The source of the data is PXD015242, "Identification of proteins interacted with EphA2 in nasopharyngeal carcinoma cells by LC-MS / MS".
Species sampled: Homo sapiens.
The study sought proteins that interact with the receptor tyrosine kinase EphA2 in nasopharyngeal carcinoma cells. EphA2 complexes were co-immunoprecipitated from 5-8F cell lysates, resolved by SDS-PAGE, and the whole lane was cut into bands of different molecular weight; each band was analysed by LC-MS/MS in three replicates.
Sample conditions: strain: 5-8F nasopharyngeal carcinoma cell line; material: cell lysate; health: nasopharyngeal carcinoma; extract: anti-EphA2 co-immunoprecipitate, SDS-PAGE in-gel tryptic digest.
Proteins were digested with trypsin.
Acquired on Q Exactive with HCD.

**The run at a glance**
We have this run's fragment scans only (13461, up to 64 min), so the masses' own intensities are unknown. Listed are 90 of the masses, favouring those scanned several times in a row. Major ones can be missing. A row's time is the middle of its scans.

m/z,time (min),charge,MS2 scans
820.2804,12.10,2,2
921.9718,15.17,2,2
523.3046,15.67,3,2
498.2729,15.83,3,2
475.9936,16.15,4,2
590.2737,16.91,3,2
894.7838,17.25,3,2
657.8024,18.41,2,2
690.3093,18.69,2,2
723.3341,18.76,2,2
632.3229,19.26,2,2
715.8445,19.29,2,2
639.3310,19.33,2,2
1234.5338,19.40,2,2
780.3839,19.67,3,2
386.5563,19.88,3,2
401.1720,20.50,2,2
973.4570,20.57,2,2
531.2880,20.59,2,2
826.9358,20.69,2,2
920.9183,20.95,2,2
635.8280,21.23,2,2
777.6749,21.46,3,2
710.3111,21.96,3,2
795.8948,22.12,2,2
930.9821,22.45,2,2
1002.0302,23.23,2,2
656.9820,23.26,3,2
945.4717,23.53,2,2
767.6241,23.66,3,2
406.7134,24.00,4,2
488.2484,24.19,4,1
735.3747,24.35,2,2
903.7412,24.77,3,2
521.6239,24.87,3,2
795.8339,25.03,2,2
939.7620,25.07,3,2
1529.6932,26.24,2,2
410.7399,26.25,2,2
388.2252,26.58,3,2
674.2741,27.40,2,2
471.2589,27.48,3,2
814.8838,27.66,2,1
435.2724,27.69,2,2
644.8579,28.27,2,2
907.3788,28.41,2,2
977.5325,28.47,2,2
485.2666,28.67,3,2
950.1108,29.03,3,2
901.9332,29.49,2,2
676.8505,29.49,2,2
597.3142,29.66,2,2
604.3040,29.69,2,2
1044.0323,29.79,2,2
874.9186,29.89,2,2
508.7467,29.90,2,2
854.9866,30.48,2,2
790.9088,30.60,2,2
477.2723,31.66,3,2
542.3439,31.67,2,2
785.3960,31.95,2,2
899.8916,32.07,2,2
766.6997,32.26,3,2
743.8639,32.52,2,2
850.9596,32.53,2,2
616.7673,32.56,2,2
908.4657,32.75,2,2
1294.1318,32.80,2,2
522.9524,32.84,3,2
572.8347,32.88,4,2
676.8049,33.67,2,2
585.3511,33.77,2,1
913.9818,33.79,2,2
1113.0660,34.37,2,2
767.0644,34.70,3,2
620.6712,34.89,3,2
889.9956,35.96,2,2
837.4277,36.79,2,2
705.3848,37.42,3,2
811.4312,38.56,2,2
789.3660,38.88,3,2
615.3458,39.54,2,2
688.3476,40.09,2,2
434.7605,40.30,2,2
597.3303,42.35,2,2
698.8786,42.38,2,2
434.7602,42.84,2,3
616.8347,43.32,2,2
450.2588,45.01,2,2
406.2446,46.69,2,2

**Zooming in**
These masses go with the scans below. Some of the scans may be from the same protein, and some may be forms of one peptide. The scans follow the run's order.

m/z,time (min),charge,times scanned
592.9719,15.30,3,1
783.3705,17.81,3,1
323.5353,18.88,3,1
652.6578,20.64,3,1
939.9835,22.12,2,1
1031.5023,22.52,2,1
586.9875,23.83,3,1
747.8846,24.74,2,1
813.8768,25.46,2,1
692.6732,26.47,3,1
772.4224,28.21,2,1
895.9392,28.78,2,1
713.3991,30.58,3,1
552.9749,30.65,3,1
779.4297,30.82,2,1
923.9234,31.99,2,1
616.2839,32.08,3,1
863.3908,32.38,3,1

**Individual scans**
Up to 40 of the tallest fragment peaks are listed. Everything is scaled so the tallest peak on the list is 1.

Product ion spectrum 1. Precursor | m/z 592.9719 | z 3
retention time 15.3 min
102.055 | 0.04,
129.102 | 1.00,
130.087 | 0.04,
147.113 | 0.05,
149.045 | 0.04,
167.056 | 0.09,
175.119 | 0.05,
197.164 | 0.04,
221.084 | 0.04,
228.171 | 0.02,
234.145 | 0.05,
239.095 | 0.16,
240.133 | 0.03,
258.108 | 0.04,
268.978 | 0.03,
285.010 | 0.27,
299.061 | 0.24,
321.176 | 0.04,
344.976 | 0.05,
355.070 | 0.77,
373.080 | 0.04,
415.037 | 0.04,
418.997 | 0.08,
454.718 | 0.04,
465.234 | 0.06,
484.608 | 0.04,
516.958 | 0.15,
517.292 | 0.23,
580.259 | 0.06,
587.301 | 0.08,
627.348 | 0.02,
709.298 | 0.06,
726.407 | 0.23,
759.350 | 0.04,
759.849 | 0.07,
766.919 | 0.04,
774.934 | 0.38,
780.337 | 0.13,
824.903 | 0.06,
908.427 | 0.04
Fragment annotation:
147.113: y1 +K
234.145: y2 +S
321.176: y3 +S
465.234: y5 +GS
580.259: y6 +D
709.298: y7 +E
780.337: y8 +A
908.427: y9 +K
454.718: y9++
824.903: y15++
627.348: b5
129.102: y1-H2O
130.087: y1-NH3
759.350: y14-H2O++
759.849: y14-NH3++
587.301: precursor-NH3+++
102.055: immonium E
Peptide matches:
#1 KLQEQLEKAEDGSSSK 99%
Protein: Ribosome-binding protein 1 (RRBP1, Q9P2E9)

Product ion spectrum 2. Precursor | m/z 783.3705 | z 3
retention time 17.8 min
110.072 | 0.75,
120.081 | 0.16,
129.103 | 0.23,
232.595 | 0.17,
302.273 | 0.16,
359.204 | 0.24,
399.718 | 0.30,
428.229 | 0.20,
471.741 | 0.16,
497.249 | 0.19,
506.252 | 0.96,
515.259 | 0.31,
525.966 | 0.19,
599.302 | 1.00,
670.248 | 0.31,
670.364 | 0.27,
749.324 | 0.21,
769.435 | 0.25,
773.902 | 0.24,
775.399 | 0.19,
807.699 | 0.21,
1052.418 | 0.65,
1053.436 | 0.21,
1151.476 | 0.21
Fragment annotation:
359.204: y3 +PSR
749.324: y6 +EC[Carbamidomethyl]T
1052.418: y9 +SSE
399.718: b6++
428.229: b7++ +G
471.741: b8++ +S
515.259: b9++ +S
599.302: b11++ +PA
506.252: b9-H2O++
110.072: immonium H
Peptide matches:
#1 RVYELHGSSPAVSSEEC[Carbamidomethyl]TPSR 90%
Protein: Kinesin-like protein KIF14 (KIF14, Q15058)

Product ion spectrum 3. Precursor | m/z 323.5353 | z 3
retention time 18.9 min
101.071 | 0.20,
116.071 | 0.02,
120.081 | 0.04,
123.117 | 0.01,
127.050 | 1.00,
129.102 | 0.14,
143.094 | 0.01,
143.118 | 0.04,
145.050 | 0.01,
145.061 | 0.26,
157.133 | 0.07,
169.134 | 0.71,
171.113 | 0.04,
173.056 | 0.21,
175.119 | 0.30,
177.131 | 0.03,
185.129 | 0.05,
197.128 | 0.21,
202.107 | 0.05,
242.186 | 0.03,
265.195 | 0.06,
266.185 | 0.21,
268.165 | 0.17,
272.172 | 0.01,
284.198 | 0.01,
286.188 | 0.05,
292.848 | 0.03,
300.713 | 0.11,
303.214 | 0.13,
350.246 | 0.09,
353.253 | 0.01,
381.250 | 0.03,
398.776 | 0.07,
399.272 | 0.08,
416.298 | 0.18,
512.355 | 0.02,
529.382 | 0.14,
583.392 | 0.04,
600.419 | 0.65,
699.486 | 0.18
Fragment annotation:
175.119: y1 +R
303.214: y2 +K
416.298: y3 +L
529.382: y4 +I
265.195: y4++
600.419: y5 +A
300.713: y5++
699.486: y6 +V
350.246: y6++
398.776: y7++ +P
266.185: y7+++
173.056: b2 +GD
286.188: y2-NH3
399.272: y3-NH3
512.355: y4-NH3
583.392: y5-NH3
145.061: a2
143.118: int(VA-CO)
157.133: int(AI-CO)
169.134: int(PV-CO)
171.113: int(VA)
185.129: int(AI)
197.128: int(PV)
242.186: int(LK)
268.165: int(PVA)
284.198: int(VAI)
381.250: int(PVAI)
Peptide matches:
#1 GDPVAILKR 99%
Protein: Ribosome-binding protein 1 (RRBP1, Q9P2E9)

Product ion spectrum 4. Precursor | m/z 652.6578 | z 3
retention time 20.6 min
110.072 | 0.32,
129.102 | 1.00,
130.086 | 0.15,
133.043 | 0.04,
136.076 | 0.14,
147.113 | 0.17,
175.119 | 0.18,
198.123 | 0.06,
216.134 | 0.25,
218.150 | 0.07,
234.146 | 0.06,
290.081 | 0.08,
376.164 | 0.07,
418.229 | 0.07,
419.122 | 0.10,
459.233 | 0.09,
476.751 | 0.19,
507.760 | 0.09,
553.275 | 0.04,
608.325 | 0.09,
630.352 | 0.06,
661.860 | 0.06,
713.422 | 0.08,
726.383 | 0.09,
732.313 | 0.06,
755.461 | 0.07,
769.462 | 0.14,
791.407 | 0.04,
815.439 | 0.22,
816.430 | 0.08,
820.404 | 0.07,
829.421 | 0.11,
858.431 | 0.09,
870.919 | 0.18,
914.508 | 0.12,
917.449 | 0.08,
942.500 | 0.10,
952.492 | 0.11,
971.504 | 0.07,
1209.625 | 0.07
Fragment annotation:
175.119: y1 +R
630.352: y5
815.439: y7 +GQ
952.492: y8 +H
476.751: y8++
1209.625: y11 +SGL
661.860: y12++ +L
726.383: y13++ +E
870.919: y15++ +C[Carbamidomethyl]E
216.134: b2 +SK
376.164: b3 +C[Carbamidomethyl]
198.123: b2-H2O
419.122: int(C[Carbamidomethyl]EE)
110.072: immonium H
133.043: immonium C(cam)
Peptide matches:
#1 SKC[Carbamidomethyl]EELSGLHGQLQE[Methyl]AR 85%
Protein: Ribosome-binding protein 1 (RRBP1, Q9P2E9)

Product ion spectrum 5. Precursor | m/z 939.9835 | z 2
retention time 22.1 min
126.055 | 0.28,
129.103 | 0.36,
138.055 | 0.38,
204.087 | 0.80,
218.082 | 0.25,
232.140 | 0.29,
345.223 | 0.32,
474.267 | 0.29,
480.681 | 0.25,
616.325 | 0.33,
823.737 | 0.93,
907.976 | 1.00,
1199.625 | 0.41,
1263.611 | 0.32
Fragment annotation:
232.140: y2 +GR
345.223: y3 +L
474.267: y4 +E
1263.611: y11
616.325: b6
907.976: precursor-CH4SO++
Peptide matches:
#1 KTESAVSQM[Oxidation]QSVIELGR 90%
Protein: Isoleucine--tRNA ligase, cytoplasmic (IARS1, P41252)

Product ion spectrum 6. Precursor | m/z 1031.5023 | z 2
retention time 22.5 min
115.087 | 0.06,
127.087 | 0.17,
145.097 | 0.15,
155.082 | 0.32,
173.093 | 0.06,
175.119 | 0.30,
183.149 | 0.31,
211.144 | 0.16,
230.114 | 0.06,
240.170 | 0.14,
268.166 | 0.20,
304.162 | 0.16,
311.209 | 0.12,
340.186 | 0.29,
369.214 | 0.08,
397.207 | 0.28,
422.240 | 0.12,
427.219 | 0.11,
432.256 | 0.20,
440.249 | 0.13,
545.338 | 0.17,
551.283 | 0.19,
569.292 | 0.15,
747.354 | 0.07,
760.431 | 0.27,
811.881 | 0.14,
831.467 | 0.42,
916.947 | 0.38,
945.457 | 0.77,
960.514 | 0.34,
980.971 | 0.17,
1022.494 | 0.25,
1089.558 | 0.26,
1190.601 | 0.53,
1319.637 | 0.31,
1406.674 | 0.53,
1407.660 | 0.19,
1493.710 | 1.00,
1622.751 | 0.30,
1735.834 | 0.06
Fragment annotation:
175.119: y1 +R
304.162: y2 +E
432.256: y3 +K
545.338: y4 +L
760.431: y6 +SQ
831.467: y7 +A
960.514: y8 +E
1089.558: y9 +E
1190.601: y10 +T
1319.637: y11 +E
1406.674: y12 +S
1493.710: y13 +S
747.354: y13++
1622.751: y14 +E
811.881: y14++
1735.834: y15 +L
916.947: y16++ +P
945.457: y17++ +G
980.971: y18++ +A
173.093: b2 +TA
230.114: b3 +G
440.249: b5 +PL
569.292: b6 +E
155.082: b2-H2O
422.240: b5-H2O
551.283: b6-H2O
145.097: a2
1022.494: precursor-H2O++
183.149: int(PL-CO)
211.144: int(PL)
268.166: int(GPL)
340.186: int(PLE)
397.207: int(GPLE)
427.219: int(PLES)
Peptide matches:
#1 TAGPLESSETEEASQLKER 99%
Protein: Ribosome-binding protein 1 (RRBP1, Q9P2E9)

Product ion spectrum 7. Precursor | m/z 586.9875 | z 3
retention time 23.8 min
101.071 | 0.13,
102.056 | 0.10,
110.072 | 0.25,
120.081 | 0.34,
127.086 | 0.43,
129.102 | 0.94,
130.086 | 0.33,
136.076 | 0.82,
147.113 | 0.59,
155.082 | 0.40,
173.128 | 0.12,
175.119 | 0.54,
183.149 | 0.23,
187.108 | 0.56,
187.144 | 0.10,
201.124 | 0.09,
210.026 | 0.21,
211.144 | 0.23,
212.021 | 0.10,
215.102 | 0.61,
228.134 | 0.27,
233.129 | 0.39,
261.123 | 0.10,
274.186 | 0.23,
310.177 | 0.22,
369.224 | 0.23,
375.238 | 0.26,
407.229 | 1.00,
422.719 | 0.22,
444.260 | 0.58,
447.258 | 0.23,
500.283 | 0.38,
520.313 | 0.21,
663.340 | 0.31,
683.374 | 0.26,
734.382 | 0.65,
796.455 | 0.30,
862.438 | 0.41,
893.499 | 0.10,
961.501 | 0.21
Fragment annotation:
147.113: y1 +K
310.177: y2 +Y
407.229: y3 +P
520.313: y4 +L
683.374: y5 +Y
796.455: y6 +L
447.258: y7++ +P
129.102: b2++ +KK
130.086: y1-NH3
136.076: immonium Y
Peptide matches:
#1 KKGPPDADGPLYLPYK 99%
Protein: a variant or close relative of Ribosome-binding protein 1 (RRBP1, Q9P2E9)

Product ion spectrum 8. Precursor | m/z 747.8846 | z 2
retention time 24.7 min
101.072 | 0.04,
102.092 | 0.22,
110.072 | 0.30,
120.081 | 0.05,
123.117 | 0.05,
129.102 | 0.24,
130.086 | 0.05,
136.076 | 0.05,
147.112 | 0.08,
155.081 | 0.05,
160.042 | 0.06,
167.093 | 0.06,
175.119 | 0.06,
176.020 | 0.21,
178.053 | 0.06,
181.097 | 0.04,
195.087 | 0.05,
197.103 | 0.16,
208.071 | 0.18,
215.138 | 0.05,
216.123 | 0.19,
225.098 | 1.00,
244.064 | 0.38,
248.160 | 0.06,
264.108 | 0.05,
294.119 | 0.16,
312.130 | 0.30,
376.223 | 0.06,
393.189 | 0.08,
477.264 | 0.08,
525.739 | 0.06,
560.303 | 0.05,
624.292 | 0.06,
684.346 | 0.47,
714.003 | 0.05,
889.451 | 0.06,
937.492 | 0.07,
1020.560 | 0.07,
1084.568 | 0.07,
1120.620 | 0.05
Fragment annotation:
147.112: y1 +K
248.160: y2 +T
376.223: y3 +Q
477.264: y4 +T
937.492: y8
1084.568: y9 +F
225.098: b2 +SH
312.130: b3 +S
129.102: y1-H2O
130.086: y1-NH3
560.303: y5-CH4SO
294.119: b3-H2O
393.189: b4-H2O
197.103: a2
215.138: int(TL)
101.072: immonium Q
110.072: immonium H
120.081: immonium F
Peptide matches:
#1 SHSVFTLVM[Oxidation]TQTK 99%
Protein: Kinesin-like protein KIF14 (KIF14, Q15058)

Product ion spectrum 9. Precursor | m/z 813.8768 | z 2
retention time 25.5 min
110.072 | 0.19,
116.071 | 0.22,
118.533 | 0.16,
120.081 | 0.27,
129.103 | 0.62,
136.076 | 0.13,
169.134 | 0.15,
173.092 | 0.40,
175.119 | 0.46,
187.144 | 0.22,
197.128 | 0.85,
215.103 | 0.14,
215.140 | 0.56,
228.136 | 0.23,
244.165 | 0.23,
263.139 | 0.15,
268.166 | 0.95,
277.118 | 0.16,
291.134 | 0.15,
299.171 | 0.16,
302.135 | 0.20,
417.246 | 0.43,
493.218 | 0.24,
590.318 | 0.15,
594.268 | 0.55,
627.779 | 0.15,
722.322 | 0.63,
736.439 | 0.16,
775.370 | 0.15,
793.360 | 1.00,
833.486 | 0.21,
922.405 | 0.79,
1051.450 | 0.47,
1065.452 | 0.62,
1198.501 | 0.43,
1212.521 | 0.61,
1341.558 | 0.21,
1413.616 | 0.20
Fragment annotation:
175.119: y1 +R
493.218: y4 +SAC[Carbamidomethyl]
594.268: y5 +T
722.322: y6 +Q
793.360: y7 +A
922.405: y8 +E
1065.452: y9 +E[Methyl]
1212.521: y10 +F
1341.558: y11 +E
215.140: b2 +LT
197.128: b2-H2O
268.166: b3-H2O
187.144: a2
173.092: int(TA)
263.139: int(FE[Methyl]-CO)
277.118: int(EF)
291.134: int(FE[Methyl])
302.135: int(TAE)
120.081: immonium F
Peptide matches:
#1 LTAEFE[Methyl]EAQTSAC[Carbamidomethyl]R 45%
#2 LTAE[Methyl]FEEAQTSAC[Carbamidomethyl]R 45%
The doubt is over which residue is modified.
Protein: Ribosome-binding protein 1 (RRBP1, Q9P2E9)

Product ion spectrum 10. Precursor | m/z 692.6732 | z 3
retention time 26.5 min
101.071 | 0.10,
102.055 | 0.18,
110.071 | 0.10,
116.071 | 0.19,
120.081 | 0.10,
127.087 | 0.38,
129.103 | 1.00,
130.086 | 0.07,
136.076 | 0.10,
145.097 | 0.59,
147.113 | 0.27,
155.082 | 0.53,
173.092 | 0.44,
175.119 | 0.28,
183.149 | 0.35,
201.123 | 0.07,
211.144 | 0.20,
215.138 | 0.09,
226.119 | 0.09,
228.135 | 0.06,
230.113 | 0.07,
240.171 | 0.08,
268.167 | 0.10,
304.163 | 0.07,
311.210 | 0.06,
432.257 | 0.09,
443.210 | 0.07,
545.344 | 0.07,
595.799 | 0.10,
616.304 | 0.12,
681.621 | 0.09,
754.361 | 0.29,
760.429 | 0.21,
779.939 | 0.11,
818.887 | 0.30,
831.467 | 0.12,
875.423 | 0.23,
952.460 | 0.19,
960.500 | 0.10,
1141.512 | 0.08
Relative to scan 6, this peptide measures about 14.01 Da heavier. Recurring here: that scan's b3, y1, y2, y3, y4, y6, y7 and y8. Moved by the same mass, divided by the ion's charge: that scan's y13++ to 754.361, y14++ to 818.887, y17++ to 952.460.
Fragment annotation:
175.119: y1 +R
304.163: y2 +E
432.257: y3 +K
545.344: y4 +L
760.429: y6 +SQ
831.467: y7 +A
960.500: y8 +E
595.799: y10++ +TE
754.361: y13++ +SSE[Methyl]
818.887: y14++ +E
875.423: y15++ +L
616.304: y16+++ +P
952.460: y17++ +G
173.092: b2 +TA
230.113: b3 +G
155.082: b2-H2O
145.097: a2
183.149: int(PL-CO)
211.144: int(PL)
226.119: int(AGP)
268.167: int(GPL)
101.071: immonium Q
102.055: immonium E
Peptide matches:
#1 TAGPLESSE[Methyl]TEEASQLKER 70%
#2 TAGPLESSETE[Methyl]EASQLKER 15%
The doubt is over which residue is modified.
Protein: Ribosome-binding protein 1 (RRBP1, Q9P2E9), if the peptide is right

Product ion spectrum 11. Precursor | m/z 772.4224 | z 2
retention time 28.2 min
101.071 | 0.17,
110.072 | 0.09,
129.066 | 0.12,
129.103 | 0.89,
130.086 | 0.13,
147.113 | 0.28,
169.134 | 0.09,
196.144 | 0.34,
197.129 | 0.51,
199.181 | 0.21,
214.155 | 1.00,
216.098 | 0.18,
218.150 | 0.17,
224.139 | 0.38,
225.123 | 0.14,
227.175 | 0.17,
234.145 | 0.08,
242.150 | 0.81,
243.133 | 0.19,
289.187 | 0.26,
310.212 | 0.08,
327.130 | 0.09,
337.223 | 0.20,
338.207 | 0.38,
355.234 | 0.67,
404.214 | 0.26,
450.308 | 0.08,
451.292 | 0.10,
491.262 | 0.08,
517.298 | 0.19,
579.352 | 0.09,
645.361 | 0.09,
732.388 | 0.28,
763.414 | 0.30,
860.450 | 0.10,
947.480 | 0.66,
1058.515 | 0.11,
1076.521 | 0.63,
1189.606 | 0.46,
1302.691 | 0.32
Fragment annotation:
147.113: y1 +K
218.150: y2 +A
289.187: y3 +A
404.214: y4 +D
517.298: y5 +L
645.361: y6 +Q
732.388: y7 +S
860.450: y8 +Q
947.480: y9 +S
1076.521: y10 +E
1189.606: y11 +L
1302.691: y12 +L
242.150: b2 +QL
355.234: b3 +L
129.103: y1-H2O
130.086: y1-NH3
1058.515: y10-H2O
224.139: b2-H2O
225.123: b2-NH3
337.223: b3-H2O
338.207: b3-NH3
450.308: b4-H2O
451.292: b4-NH3
579.352: b5-H2O
101.071: a1
214.155: a2
763.414: precursor-H2O++
199.181: int(LL-CO)
216.098: int(SQ)
227.175: int(LL)
243.133: int(LE)
Peptide matches:
#1 QLLLESQSQLDAAK 99%
Protein: Ribosome-binding protein 1 (RRBP1, Q9P2E9)

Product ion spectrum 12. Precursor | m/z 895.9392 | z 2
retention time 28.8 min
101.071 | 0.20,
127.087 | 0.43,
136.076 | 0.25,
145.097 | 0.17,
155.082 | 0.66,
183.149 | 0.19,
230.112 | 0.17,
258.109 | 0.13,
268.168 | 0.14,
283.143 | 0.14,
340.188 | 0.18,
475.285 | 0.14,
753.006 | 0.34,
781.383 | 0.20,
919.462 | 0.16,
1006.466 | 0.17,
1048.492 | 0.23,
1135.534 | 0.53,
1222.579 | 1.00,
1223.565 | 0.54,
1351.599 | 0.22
Fragment annotation:
475.285: y4
919.462: y8
1048.492: y9 +E
1135.534: y10 +S
1222.579: y11 +S
1351.599: y12 +E
781.383: y14++ +PL
230.112: b3 +TAG
155.082: b2-H2O
145.097: a2
340.188: int(PLE)
101.071: immonium Q
Peptide matches:
#1 TAGPLESSETE[Methyl]EASQLK 20%
#2 TAGPLESSETEE[Methyl]ASQLK 20%
The doubt is over which residue is modified.
Protein: Ribosome-binding protein 1 (RRBP1, Q9P2E9), if the peptide is right

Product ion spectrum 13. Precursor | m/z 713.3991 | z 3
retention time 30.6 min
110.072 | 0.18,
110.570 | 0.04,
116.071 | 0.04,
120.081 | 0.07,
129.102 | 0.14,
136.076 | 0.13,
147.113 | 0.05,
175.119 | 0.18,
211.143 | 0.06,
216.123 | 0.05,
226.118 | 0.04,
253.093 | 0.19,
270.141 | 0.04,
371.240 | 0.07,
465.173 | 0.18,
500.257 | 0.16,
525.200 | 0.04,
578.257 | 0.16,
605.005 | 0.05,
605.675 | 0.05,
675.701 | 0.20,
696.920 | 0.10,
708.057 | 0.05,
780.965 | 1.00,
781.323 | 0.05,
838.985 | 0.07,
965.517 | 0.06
Fragment annotation:
175.119: y1 +R
371.240: y3 +PV
696.920: y12++
780.965: y14++ +PA
605.005: y16+++ +HD
675.701: y18+++ +PD
211.143: b2 +IP
578.257: b5 +DHD
253.093: int(DH)
465.173: int(PDHD)
110.072: immonium H
Peptide matches:
#1 IPDHDPAPNVTVLLREPVR 90%
Protein: Ribosome-binding protein 1 (RRBP1, Q9P2E9)

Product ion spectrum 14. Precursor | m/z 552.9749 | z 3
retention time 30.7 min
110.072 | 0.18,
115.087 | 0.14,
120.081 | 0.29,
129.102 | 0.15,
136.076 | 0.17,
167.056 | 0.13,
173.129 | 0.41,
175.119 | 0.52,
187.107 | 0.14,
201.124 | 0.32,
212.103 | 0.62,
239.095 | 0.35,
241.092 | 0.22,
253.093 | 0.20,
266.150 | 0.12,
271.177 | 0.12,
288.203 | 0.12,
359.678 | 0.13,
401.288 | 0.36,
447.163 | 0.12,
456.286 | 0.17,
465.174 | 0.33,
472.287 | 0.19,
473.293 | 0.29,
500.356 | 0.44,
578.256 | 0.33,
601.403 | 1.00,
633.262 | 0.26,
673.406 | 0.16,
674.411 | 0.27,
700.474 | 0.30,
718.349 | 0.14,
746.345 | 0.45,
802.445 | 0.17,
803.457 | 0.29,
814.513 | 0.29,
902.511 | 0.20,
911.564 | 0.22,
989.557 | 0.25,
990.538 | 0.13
Compared with scan 13, this peptide measures about 481.27 Da lighter. Recurring here: that scan's b5 and y1. Shifted by that mass, divided by the ion's charge: scan 13's y12++ to 456.286 (y8++ here).
Fragment annotation:
175.119: y1 +R
288.203: y2 +L
401.288: y3 +L
500.356: y4 +V
601.403: y5 +T
700.474: y6 +V
814.513: y7 +N
911.564: y8 +P
456.286: y8++
578.256: b5
746.345: b7 +PA
271.177: y2-NH3
718.349: a7
173.129: int(VT-CO)
201.124: int(VT)
212.103: int(PN)
253.093: int(DH)
266.150: int(PAP)
465.174: int(PDHD)
633.262: int(PDHDPA)
110.072: immonium H
Peptide matches:
#1 IPDHDPAPNVTVLLR 99%
Protein: Ribosome-binding protein 1 (RRBP1, Q9P2E9)

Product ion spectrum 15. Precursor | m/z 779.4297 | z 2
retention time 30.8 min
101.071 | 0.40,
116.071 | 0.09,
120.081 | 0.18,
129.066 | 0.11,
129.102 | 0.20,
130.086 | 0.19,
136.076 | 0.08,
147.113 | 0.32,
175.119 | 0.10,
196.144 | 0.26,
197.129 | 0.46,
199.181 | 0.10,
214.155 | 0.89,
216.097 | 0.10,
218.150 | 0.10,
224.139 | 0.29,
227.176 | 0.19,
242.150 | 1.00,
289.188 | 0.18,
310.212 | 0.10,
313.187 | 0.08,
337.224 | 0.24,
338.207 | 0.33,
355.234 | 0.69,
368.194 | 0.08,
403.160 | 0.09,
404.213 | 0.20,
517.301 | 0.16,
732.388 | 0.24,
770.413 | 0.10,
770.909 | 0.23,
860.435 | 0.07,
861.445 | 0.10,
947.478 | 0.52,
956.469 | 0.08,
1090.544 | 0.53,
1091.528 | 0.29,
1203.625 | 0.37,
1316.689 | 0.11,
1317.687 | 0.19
Relative to scan 11, this peptide measures about 14.01 Da heavier. Recurring here: scan 11's b3, y1, y2, y3, y4, y5, y7 and y9. Shifted by that mass: scan 11's y10 to 1090.544, y11 to 1203.625, y12 to 1316.689.
Fragment annotation:
147.113: y1 +K
218.150: y2 +A
289.188: y3 +A
404.213: y4 +D
517.301: y5 +L
732.388: y7 +SQ
947.478: y9 +SQ
1090.544: y10 +E[Methyl]
1203.625: y11 +L
1316.689: y12 +L
242.150: b2 +QL
355.234: b3 +L
129.102: y1-H2O
130.086: y1-NH3
224.139: b2-H2O
337.224: b3-H2O
338.207: b3-NH3
101.071: a1
214.155: a2
770.413: precursor-H2O++
770.909: precursor-NH3++
199.181: int(LL-CO)
216.097: int(SQ)
227.176: int(LL)
Peptide matches:
#1 QLLLE[Methyl]SQSQLDAAK 90%
Protein: Ribosome-binding protein 1 (RRBP1, Q9P2E9)

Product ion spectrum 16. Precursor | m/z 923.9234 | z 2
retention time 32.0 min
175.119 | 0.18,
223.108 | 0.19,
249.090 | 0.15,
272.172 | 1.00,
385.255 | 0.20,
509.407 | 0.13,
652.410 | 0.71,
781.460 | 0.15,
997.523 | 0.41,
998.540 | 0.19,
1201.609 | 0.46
Fragment annotation:
175.119: y1 +R
272.172: y2 +P
385.255: y3 +I
652.410: y6 +PGI
781.460: y7 +E
997.523: y9 +SE
1201.609: y11 +GF
223.108: a2
249.090: int(TM[Oxidation])
Peptide matches:
#1 SYTM[Oxidation]M[Oxidation]GFSEEPGIIPR 90%
Protein: Kinesin-like protein KIF14 (KIF14, Q15058)

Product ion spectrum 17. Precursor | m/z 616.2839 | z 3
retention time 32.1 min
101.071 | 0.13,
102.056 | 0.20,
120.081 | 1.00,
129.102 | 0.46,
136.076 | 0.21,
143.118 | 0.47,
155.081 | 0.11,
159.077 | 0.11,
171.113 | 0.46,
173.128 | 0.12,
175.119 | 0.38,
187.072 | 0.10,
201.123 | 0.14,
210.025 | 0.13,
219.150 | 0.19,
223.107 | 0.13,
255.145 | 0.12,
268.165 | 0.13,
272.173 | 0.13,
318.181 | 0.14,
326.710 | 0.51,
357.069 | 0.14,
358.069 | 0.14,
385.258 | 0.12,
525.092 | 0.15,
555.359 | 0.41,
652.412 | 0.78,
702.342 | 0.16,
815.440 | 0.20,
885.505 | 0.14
Same neutral mass as scan 16, at another charge and at about the same time. Shared peaks include that scan's y1, y2, y3 and y6.
Fragment annotation:
175.119: y1 +R
272.173: y2 +P
385.258: y3 +I
555.359: y5 +GI
652.412: y6 +P
326.710: y6++
255.145: y2-NH3
223.107: a2
143.118: int(GI-CO)
155.081: int(PG)
171.113: int(GI)
268.165: int(PGI)
102.056: immonium E
120.081: immonium F
136.076: immonium Y
Peptide matches:
#1 SYTM[Oxidation]M[Oxidation]GFSEEPGIIPR 90%
Protein: Kinesin-like protein KIF14 (KIF14, Q15058)

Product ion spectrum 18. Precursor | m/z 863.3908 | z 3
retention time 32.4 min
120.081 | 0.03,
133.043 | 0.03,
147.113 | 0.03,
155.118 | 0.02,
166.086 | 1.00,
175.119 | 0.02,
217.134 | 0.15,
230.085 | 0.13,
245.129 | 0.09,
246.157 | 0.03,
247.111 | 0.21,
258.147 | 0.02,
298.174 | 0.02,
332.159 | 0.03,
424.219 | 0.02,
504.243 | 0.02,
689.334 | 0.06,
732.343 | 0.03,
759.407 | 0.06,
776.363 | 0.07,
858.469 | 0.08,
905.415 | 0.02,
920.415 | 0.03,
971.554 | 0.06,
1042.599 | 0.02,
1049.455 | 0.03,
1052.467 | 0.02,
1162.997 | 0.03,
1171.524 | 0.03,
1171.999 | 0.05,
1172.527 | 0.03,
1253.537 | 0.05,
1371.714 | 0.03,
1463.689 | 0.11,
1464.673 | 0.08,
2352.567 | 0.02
Fragment annotation:
147.113: y1 +K
424.219: y3 +NY
689.334: y5 +HQ
776.363: y6 +S
905.415: y7 +E
1052.467: y8 +F
1253.537: y10 +SN
1463.689: y12 +PL
732.343: y12++
1049.455: y18++
1171.524: y20++ +PF
247.111: b2 +VM[Oxidation]
1162.997: y20-NH3++
298.174: int(PLS)
332.159: int(PFS)
504.243: int(PFSTA)
120.081: immonium F
133.043: immonium C(cam)
Peptide matches:
#1 VM[Oxidation]PFSTAC[Carbamidomethyl]NTPLSNFESHQNYK 90%
Protein: Isoleucine--tRNA ligase, cytoplasmic (IARS1, P41252)

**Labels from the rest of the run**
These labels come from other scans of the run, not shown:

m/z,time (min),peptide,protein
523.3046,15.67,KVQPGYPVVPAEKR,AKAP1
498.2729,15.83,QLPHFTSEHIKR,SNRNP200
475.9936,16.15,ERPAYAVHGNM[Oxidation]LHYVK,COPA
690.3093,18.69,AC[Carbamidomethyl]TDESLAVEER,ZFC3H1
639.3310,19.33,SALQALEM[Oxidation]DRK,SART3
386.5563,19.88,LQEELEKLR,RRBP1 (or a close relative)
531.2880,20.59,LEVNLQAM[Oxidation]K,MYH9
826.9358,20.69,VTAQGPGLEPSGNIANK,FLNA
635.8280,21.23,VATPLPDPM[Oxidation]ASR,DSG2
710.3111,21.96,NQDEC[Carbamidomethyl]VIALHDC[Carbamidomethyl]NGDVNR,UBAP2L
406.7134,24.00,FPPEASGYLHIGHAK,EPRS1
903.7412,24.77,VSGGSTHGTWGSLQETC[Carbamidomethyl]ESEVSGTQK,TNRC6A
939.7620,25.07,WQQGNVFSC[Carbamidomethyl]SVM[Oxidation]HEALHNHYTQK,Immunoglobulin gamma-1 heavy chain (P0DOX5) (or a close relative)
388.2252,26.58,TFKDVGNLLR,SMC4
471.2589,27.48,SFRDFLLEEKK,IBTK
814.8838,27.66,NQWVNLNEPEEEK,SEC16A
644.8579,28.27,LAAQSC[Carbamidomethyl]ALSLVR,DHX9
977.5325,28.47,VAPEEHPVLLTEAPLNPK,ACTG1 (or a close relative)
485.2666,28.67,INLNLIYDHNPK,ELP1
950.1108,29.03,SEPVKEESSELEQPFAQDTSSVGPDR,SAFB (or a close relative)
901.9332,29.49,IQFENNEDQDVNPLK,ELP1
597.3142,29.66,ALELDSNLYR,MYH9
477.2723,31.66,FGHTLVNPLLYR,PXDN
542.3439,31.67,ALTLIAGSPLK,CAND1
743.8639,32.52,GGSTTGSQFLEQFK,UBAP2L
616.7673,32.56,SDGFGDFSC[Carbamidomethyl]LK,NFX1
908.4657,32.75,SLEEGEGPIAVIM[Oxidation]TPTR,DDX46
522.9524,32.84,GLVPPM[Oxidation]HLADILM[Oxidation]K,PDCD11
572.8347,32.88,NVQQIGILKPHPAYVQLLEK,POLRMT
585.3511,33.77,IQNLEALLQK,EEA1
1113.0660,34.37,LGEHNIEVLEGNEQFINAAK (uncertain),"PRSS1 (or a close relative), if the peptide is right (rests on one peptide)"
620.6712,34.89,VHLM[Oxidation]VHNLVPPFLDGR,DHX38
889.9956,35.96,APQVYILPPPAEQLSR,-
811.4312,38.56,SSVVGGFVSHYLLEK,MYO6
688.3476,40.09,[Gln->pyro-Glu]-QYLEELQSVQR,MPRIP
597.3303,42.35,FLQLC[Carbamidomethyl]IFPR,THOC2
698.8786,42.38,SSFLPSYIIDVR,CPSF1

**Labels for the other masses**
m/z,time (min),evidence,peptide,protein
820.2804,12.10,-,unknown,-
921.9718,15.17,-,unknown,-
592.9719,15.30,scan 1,KLQEQLEKAEDGSSSK,RRBP1
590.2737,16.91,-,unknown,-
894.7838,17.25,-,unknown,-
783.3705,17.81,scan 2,RVYELHGSSPAVSSEEC[Carbamidomethyl]TPSR,KIF14
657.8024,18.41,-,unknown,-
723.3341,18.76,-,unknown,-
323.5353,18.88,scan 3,GDPVAILKR,RRBP1
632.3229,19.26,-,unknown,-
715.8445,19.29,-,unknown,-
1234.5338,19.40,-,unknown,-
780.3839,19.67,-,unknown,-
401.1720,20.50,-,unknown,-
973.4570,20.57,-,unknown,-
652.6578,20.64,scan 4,SKC[Carbamidomethyl]EELSGLHGQLQE[Methyl]AR,RRBP1
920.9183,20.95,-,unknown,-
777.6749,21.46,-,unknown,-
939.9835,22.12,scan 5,KTESAVSQM[Oxidation]QSVIELGR,IARS1
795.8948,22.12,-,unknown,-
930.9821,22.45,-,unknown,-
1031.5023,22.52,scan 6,TAGPLESSETEEASQLKER,RRBP1
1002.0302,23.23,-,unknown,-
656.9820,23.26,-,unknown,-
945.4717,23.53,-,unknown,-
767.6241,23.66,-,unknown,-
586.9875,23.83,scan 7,KKGPPDADGPLYLPYK,a variant or close relative of RRBP1
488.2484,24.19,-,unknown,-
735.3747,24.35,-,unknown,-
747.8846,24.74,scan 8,SHSVFTLVM[Oxidation]TQTK,KIF14
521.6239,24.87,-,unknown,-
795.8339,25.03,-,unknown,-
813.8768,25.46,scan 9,LTAEFE[Methyl]EAQTSAC[Carbamidomethyl]R (site uncertain),RRBP1
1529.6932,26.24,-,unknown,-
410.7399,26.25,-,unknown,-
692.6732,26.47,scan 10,TAGPLESSE[Methyl]TEEASQLKER (uncertain),"RRBP1, if the peptide is right"
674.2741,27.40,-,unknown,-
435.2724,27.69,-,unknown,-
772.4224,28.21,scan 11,QLLLESQSQLDAAK,RRBP1
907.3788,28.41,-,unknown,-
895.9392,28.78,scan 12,TAGPLESSETE[Methyl]EASQLK (only a guess),"RRBP1, if the peptide is right"
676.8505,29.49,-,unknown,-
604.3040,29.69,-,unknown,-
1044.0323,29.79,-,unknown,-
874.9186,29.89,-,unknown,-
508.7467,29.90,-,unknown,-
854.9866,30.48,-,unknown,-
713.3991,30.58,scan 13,IPDHDPAPNVTVLLREPVR,RRBP1
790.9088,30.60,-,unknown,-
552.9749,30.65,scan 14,IPDHDPAPNVTVLLR,RRBP1
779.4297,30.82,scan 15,QLLLE[Methyl]SQSQLDAAK,RRBP1
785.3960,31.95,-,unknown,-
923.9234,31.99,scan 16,SYTM[Oxidation]M[Oxidation]GFSEEPGIIPR,KIF14
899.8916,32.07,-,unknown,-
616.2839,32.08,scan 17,SYTM[Oxidation]M[Oxidation]GFSEEPGIIPR,KIF14
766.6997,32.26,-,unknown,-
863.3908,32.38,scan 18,VM[Oxidation]PFSTAC[Carbamidomethyl]NTPLSNFESHQNYK,IARS1
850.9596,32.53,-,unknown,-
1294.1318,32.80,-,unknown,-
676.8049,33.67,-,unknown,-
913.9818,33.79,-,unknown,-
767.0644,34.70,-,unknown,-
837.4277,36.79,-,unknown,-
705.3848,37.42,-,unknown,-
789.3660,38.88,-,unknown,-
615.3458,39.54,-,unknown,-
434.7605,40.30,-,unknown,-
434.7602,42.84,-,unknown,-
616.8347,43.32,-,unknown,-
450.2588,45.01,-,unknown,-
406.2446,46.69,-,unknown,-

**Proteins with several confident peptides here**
- Scans 1, 3, 4, 6, 7, 9, 11, 13, 14 and 15: 9 peptides of Ribosome-binding protein 1 (RRBP1, Q9P2E9) or of its close relatives. Scans 10 and 12 may belong here too.
- Scans 2, 8, 16 and 17: 3 peptides of Kinesin-like protein KIF14 (KIF14, Q15058). These scans cover residues 454-469, 570-582 and 1624-1644 of its 1648 residues.
- Scans 5 and 18: 2 peptides of Isoleucine--tRNA ligase, cytoplasmic (IARS1, P41252). These scans cover residues 178-199 and 817-833 of its 1262 residues.